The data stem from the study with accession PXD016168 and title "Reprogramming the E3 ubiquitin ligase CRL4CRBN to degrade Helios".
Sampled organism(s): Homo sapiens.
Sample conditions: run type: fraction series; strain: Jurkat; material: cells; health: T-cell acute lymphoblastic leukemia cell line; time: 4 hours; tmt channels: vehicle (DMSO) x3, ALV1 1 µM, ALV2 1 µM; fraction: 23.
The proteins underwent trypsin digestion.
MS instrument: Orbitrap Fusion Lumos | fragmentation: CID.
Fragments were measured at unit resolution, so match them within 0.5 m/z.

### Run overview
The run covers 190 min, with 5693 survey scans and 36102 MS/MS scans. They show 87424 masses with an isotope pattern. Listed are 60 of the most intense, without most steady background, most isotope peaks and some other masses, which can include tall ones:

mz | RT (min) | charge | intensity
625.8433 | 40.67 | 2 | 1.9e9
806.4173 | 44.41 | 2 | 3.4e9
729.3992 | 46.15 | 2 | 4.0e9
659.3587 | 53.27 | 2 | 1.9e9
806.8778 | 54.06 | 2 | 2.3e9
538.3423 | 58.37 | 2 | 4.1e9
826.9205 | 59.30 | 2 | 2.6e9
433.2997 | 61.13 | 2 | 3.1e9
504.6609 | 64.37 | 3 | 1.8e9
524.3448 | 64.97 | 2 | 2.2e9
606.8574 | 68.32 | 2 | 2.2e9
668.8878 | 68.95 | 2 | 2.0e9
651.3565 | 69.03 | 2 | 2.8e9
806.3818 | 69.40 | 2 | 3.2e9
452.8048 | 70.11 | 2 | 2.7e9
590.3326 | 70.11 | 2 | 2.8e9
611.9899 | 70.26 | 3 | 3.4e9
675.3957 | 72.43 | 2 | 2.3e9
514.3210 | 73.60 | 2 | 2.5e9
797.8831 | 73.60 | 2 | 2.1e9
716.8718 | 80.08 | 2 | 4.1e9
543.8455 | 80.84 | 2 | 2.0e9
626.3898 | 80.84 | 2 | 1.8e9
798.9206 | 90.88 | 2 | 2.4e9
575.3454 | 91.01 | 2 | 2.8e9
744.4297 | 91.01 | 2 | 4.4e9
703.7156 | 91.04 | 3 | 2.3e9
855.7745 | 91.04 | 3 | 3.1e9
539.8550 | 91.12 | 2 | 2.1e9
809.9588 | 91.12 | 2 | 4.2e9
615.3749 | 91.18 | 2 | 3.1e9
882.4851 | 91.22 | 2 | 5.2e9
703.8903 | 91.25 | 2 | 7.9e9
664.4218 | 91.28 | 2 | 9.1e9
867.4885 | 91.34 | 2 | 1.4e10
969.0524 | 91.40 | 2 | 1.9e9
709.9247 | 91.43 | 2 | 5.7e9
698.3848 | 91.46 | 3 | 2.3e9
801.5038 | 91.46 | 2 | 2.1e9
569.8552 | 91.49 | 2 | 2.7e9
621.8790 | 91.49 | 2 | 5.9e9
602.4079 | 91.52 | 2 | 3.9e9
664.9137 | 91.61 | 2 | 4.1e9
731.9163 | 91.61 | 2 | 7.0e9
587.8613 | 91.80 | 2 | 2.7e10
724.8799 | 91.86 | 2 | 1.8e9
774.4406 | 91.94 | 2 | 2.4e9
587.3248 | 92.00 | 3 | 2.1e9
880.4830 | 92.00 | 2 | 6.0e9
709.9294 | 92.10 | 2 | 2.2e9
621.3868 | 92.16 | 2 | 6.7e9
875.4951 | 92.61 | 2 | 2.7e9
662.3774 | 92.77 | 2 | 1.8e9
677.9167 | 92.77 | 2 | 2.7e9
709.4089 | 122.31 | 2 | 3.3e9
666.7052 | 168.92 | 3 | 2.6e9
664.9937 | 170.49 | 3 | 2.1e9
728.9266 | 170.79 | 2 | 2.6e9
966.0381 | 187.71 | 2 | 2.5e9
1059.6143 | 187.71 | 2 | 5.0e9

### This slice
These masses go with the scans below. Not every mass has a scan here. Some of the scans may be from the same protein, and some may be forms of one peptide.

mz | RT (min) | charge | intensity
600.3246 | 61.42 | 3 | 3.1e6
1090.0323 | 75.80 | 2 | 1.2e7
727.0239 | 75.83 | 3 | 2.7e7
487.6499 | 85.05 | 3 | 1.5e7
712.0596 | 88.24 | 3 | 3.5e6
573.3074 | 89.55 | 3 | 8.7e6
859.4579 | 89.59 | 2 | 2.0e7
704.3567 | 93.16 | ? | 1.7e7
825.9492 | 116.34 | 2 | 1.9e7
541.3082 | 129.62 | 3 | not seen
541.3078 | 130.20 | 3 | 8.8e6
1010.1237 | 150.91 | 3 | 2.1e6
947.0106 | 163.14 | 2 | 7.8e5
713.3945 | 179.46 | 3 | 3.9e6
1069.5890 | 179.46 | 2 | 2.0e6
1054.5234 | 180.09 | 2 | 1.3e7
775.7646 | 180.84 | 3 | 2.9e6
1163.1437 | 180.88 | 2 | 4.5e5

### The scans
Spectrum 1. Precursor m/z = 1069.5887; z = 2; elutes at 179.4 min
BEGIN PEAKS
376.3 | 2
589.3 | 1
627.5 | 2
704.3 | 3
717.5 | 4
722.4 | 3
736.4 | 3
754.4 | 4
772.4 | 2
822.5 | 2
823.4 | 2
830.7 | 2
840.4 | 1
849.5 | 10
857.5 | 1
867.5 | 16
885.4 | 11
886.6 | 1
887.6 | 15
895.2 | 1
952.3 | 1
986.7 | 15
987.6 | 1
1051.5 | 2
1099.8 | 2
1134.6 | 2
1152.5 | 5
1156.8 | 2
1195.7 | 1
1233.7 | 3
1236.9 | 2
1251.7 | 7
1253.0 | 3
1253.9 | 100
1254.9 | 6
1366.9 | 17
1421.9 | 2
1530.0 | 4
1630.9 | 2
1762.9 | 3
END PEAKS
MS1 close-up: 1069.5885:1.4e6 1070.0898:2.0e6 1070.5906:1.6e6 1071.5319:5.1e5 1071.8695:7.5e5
Assignments: 376.3 (y1), 717.5 (y4), 830.7 (y5), 887.6 (y6), 986.7 (y7), 1099.8 (y8), 1156.8 (y9), 1253.9 (y10), 1366.9 (y11), 1530.0 (y12), 772.4 (b7), 885.4 (b8), 1152.5 (b11), 1251.7 (b12), 1421.9 (b14), 1762.9 (b17), 754.4 (b7-H2O), 867.5 (b8-H2O), 1134.6 (b11-H2O), 1233.7 (b12-H2O), 886.6 (b8 13C), 987.6 (y7 13C), 1254.9 (y10 13C)
ID: AYDGTTYLPGIVGLNNIK[TMT6plex]
P(correct): 99%

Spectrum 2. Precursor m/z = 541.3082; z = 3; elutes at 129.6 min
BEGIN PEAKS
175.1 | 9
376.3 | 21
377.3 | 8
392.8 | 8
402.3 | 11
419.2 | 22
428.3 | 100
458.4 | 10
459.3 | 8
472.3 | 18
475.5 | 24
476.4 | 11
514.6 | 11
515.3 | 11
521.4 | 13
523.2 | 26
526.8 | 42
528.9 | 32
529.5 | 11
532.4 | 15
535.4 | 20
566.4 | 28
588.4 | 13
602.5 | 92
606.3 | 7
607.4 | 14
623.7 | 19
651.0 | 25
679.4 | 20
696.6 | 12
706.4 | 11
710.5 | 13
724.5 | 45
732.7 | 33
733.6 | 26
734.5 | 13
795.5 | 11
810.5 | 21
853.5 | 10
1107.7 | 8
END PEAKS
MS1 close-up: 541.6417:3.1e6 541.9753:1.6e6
Assignments: 175.1 (y1), 419.2 (y3), 566.4 (y4), 679.4 (y5), 810.5 (y6), 1107.7 (y9), 515.3 (b2), 472.3 (b6++), 528.9 (b7++), 602.5 (b8++), 651.0 (b9++), 724.5 (b10++), 402.3 (y3-NH3), 535.4 (p-H2O+++)
ID: [TMT6plex]-ERPTVMLFPFR
P(correct): 99%

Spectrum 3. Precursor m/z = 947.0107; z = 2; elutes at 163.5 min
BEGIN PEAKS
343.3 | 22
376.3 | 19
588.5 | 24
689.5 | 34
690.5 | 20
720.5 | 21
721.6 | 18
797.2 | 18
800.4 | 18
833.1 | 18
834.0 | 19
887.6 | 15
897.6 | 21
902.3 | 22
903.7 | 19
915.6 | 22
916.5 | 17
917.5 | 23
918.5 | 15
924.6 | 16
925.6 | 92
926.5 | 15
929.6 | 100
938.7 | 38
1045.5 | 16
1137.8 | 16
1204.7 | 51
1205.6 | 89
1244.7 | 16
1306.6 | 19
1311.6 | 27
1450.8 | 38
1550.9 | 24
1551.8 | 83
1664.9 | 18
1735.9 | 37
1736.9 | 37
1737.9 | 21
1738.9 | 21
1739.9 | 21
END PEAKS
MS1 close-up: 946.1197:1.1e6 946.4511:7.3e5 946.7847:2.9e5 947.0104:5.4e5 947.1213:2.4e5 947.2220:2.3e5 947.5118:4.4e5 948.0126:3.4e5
Assignments: 1204.7 (y10), 1550.9 (y14), 343.3 (b1), 588.5 (b4), 689.5 (b5), 917.5 (b7), 1045.5 (b8), 690.5 (b5 13C), 918.5 (b7 13C)
ID: [TMT6plex]-LTGSTPMQVVTC[Carbamidomethyl]LTR
P(correct): 90%

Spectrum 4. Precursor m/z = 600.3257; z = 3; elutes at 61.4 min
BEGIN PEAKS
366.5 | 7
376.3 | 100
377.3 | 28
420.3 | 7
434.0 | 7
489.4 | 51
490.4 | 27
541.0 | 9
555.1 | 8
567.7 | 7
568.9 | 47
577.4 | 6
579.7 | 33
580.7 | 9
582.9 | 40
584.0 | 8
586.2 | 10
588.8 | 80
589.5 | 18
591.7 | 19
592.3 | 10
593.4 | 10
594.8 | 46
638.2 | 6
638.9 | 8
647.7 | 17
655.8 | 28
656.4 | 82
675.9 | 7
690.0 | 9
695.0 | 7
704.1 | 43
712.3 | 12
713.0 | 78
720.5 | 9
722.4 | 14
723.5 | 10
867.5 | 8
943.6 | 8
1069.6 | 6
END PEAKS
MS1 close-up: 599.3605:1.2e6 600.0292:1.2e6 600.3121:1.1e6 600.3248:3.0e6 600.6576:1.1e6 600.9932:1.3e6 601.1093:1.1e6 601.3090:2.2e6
Assignments: 376.3 (y1), 489.4 (y2), 366.5 (y4++), 722.4 (b4), 434.0 (b6++), 591.7 (b9++), 655.8 (b10++), 712.3 (b11++), 582.9 (b9-H2O++), 377.3 (y1 13C)
ID: [TMT6plex]-SYLEGSSDNQLK[TMT6plex]
P(correct): 90%

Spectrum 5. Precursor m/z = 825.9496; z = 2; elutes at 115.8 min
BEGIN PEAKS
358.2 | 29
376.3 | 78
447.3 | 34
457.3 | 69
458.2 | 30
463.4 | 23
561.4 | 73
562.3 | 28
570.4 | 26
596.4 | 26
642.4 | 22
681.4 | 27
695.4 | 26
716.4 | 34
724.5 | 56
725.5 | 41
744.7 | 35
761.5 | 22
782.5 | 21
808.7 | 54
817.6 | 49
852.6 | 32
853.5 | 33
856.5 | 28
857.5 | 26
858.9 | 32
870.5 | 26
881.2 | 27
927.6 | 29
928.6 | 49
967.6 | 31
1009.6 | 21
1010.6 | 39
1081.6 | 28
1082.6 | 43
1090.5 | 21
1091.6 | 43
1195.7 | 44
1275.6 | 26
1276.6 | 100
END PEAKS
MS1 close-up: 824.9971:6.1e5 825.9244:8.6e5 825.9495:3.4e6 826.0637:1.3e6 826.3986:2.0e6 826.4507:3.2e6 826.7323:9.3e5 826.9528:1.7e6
Assignments: 376.3 (y1), 447.3 (y2), 561.4 (y3), 724.5 (y4), 852.6 (y6), 1081.6 (y8), 358.2 (b3), 457.3 (b4), 570.4 (b5), 856.5 (b8), 927.6 (b9), 1090.5 (b10), 1275.6 (b12), 782.5 (b7-NH3), 562.3 (y3 13C)
ID: [Acetyl]-TTLVLDNGAYNAK[TMT6plex]
P(correct): 99%

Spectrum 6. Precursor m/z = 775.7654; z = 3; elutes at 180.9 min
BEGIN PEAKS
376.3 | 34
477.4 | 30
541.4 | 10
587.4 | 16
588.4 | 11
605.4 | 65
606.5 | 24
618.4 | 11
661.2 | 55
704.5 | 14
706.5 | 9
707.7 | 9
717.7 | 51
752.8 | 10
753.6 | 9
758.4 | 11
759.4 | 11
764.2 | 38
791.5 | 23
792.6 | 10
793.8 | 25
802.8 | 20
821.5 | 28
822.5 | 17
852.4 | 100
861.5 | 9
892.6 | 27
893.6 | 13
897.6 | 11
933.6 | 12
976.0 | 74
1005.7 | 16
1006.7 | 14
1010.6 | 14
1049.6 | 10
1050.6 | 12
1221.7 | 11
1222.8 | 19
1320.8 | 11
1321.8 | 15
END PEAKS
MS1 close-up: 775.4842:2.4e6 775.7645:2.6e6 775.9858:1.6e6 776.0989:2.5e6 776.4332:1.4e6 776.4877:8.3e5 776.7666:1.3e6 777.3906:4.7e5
Assignments: 376.3 (y1), 477.4 (y2), 605.4 (y3), 704.5 (y4), 791.5 (y5), 892.6 (y6), 1005.7 (y7), 752.8 (y12++), 706.5 (b4), 821.5 (b5), 1049.6 (b7), 1221.7 (b9), 1320.8 (b10), 661.2 (b10++), 717.7 (b11++), 976.0 (b16++), 587.4 (y3-H2O), 606.5 (y3 13C), 792.6 (y5 13C), 822.5 (b5 13C), 893.6 (y6 13C)
ID: [TMT6plex]-VTLYDPMN[Deamidated]GVLTSVQTK[TMT6plex]
P(correct): 90%

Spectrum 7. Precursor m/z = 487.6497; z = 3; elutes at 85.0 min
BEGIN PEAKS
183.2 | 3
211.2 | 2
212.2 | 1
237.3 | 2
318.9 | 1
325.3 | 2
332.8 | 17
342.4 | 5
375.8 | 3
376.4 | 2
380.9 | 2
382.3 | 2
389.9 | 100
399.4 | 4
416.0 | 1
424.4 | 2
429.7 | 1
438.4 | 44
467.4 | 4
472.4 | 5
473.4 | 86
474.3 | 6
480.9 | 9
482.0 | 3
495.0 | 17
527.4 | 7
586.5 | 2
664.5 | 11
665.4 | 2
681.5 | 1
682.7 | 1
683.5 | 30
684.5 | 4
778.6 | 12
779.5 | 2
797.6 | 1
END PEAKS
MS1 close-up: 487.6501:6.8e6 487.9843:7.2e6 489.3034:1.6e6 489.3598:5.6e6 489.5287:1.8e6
Assignments: 473.4 (y2), 586.5 (y3), 683.5 (y4), 342.4 (y4++), 797.6 (y5), 399.4 (y5++), 527.4 (b3), 664.5 (b4), 332.8 (b4++), 778.6 (b5), 389.9 (b5++), 438.4 (b6++), 495.0 (b7++), 474.3 (y2 13C), 665.4 (b4 13C), 684.5 (y4 13C), 779.5 (b5 13C)
ID: [TMT6plex]-LALHNPLPK[TMT6plex]
P(correct): 99%

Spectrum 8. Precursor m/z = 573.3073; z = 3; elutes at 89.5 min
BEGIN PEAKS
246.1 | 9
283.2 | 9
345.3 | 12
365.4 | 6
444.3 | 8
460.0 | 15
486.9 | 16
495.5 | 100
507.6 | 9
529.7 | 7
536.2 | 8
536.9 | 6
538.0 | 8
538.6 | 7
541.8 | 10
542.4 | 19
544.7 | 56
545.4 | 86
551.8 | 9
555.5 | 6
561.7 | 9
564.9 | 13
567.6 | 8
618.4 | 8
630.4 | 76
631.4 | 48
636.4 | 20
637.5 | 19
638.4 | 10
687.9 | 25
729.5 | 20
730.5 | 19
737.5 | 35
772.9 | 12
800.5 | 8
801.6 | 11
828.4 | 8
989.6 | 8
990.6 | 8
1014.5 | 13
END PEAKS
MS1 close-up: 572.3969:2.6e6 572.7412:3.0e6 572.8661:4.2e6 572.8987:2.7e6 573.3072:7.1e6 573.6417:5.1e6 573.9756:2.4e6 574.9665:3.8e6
Assignments: 246.1 (y2), 345.3 (y3), 444.3 (y4), 630.4 (y6), 729.5 (y7), 365.4 (y7++), 800.5 (y8), 541.8 (y11++), 636.4 (b4), 460.0 (b7++), 989.6 (b8), 495.5 (b8++), 544.7 (b9++), 618.4 (b4-H2O), 567.6 (p-H2O+++)
ID: [TMT6plex]-FDGSPGQAVGEVVAR
P(correct): 99%

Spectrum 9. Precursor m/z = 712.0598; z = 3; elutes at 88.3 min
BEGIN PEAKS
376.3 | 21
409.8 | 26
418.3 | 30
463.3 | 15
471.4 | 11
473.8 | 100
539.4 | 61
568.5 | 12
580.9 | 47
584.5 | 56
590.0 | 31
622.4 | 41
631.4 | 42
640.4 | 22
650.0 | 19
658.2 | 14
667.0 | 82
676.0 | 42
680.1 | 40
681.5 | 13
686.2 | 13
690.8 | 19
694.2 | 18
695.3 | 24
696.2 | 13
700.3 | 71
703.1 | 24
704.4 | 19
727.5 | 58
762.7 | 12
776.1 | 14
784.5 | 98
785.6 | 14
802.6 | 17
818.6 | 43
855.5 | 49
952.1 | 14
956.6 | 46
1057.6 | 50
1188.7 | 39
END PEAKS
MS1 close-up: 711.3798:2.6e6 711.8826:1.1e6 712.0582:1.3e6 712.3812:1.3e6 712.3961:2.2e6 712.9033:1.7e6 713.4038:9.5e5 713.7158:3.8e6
Assignments: 418.3 (y4), 727.5 (y7), 784.5 (y8), 855.5 (y9), 956.6 (y10), 1057.6 (y11), 1188.7 (y12), 776.1 (y15++), 471.4 (b2), 584.5 (b3), 681.5 (b4), 818.6 (b5), 409.8 (b5++), 473.8 (b6++), 539.4 (b7++), 590.0 (b8++), 640.4 (b9++), 676.0 (b10++), 704.4 (b11++), 802.6 (b13++), 952.1 (b16++), 650.0 (y13-H2O++), 631.4 (b9-H2O++), 667.0 (b10-H2O++), 785.6 (y8 13C)
ID: [TMT6plex]-QILPHQMTTAGPVLGEGR
P(correct): 99%

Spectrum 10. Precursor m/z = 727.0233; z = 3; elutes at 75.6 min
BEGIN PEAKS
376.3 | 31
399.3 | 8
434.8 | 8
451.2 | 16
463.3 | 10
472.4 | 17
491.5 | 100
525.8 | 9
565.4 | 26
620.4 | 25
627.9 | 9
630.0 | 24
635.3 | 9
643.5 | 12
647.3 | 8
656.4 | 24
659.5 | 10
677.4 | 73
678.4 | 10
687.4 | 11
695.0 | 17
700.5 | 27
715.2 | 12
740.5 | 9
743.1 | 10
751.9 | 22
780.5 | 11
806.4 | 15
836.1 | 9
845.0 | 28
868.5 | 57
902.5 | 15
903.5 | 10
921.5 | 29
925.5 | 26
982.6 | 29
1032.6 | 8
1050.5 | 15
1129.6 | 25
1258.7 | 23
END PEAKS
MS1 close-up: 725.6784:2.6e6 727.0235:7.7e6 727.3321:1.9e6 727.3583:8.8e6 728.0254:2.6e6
Assignments: 376.3 (y1), 620.4 (y3), 677.4 (y4), 806.4 (y5), 921.5 (y6), 1050.5 (y7), 525.8 (y7++), 627.9 (y9++), 656.4 (y10++), 740.5 (y12++), 472.4 (b2), 643.5 (b5), 700.5 (b6), 868.5 (b8), 925.5 (b9), 463.3 (b9++), 982.6 (b10), 1129.6 (b11), 565.4 (b11++), 1258.7 (b12), 630.0 (b12++), 687.4 (b13++), 751.9 (b14++), 780.5 (b15++), 845.0 (b16++), 902.5 (b17++), 659.5 (y4-H2O), 1032.6 (y7-H2O), 647.3 (y10-H2O++), 743.1 (b14-H2O++), 836.1 (b16-H2O++), 491.5 (y2 or b10++), 678.4 (y4 13C)
ID: [TMT6plex]-LEGGGGPAGGFEDEGEDK[TMT6plex]
P(correct): 99%

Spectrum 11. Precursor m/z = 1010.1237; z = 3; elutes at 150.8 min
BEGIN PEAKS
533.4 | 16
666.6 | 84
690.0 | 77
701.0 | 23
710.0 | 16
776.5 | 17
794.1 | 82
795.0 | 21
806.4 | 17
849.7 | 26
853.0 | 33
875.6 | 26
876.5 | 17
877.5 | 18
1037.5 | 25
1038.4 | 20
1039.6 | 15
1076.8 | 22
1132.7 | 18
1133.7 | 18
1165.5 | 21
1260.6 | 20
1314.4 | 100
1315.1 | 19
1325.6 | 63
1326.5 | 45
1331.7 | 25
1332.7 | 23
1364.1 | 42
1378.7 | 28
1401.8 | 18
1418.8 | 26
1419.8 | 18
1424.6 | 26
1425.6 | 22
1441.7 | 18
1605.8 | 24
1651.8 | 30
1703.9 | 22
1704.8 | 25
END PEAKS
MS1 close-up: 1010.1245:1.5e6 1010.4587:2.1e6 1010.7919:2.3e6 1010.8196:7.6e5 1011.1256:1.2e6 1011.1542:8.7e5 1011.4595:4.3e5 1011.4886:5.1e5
Assignments: 533.4 (y4), 877.5 (y7), 1037.5 (y8), 1165.5 (y9), 1325.6 (y10), 1424.6 (y11), 849.7 (y13++), 776.5 (b5), 875.6 (b6), 1132.7 (b8), 1260.6 (b9), 1331.7 (b10), 666.6 (b10++), 1418.8 (b11), 710.0 (b11++), 1703.9 (b13), 1076.8 (b16++), 1314.4 (b20++), 1364.1 (b21++), 1401.8 (b11-NH3), 701.0 (b11-H2O++), 794.1 (b12-H2O++), 876.5 (b6 13C), 1038.4 (y8 13C), 1326.5 (y10 13C), 1332.7 (b10 13C), 1419.8 (b11 13C), 1425.6 (y11 13C), 1704.8 (b13 13C)
ID: [TMT6plex]-VDFANVQEQASWVC[Carbamidomethyl]QC[Carbamidomethyl]DDNMVQR
P(correct): 99%

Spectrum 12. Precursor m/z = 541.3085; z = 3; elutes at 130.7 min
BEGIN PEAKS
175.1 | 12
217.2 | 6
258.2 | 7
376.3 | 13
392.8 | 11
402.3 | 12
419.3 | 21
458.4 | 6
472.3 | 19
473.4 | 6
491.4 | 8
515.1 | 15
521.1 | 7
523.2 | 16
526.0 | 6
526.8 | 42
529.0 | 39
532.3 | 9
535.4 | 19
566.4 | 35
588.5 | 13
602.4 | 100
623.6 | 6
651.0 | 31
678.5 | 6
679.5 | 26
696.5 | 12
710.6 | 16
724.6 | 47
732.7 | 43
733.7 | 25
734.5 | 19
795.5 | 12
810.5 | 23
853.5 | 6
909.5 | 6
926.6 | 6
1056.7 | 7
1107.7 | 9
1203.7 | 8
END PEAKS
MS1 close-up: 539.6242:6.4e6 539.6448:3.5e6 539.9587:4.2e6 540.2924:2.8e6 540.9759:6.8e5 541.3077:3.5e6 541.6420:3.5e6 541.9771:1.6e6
The same precursor as scan 2. Shared peaks include that scan's b9++, b10++, y1, y3, y4, y5, y6 and y9.
Assignments: 175.1 (y1), 419.3 (y3), 566.4 (y4), 679.5 (y5), 810.5 (y6), 909.5 (y7), 1107.7 (y9), 258.2 (b2++), 472.3 (b6++), 1056.7 (b7), 529.0 (b7++), 1203.7 (b8), 602.4 (b8++), 651.0 (b9++), 724.6 (b10++), 402.3 (y3-NH3), 623.6 (y10-H2O++), 696.5 (b4-NH3), 795.5 (b5-NH3), 926.6 (b6-NH3), 535.4 (p-H2O+++)
ID: [TMT6plex]-ERPTVMLFPFR
P(correct): 99%

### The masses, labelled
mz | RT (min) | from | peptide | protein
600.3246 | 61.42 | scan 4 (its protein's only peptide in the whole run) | [TMT6plex]-SYLEGSSDNQLK[TMT6plex] | DDX20 (rests on one peptide)
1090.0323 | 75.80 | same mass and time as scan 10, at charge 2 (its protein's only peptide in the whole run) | [TMT6plex]-LEGGGGPAGGFEDEGEDK[TMT6plex] | ERF (rests on one peptide)
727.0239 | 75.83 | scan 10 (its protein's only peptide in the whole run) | [TMT6plex]-LEGGGGPAGGFEDEGEDK[TMT6plex] | ERF (rests on one peptide)
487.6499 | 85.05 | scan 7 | [TMT6plex]-LALHNPLPK[TMT6plex] | TINF2
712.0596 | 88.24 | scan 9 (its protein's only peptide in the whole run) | [TMT6plex]-QILPHQMTTAGPVLGEGR | FBXW5 (rests on one peptide)
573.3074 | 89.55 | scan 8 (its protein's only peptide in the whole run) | [TMT6plex]-FDGSPGQAVGEVVAR | SIPA1 (rests on one peptide)
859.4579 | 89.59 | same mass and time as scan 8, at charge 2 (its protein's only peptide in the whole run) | [TMT6plex]-FDGSPGQAVGEVVAR | SIPA1 (rests on one peptide)
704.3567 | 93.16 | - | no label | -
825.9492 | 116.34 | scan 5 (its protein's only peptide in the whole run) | [Acetyl]-TTLVLDNGAYNAK[TMT6plex] | ACTR6 (rests on one peptide)
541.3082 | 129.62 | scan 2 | [TMT6plex]-ERPTVMLFPFR | TINF2
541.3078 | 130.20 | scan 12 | [TMT6plex]-ERPTVMLFPFR | TINF2
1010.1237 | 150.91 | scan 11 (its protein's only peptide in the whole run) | [TMT6plex]-VDFANVQEQASWVC[Carbamidomethyl]QC[Carbamidomethyl]DDNMVQR | RFX3 (rests on one peptide)
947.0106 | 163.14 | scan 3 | [TMT6plex]-LTGSTPMQVVTC[Carbamidomethyl]LTR | NISCH
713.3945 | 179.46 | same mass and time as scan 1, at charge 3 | AYDGTTYLPGIVGLNNIK[TMT6plex] | USP39
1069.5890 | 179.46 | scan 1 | AYDGTTYLPGIVGLNNIK[TMT6plex] | USP39
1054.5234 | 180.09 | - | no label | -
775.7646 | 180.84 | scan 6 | [TMT6plex]-VTLYDPMN[Deamidated]GVLTSVQTK[TMT6plex] | NEDD4
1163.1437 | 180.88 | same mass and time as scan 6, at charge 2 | [TMT6plex]-VTLYDPMN[Deamidated]GVLTSVQTK[TMT6plex] | NEDD4

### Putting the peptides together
- Scans 2, 7 and 12: 2 peptides of TERF1-interacting nuclear factor 2 (TINF2, Q9BSI4). These scans cover residues 225-233 and 281-291 of its 451 residues.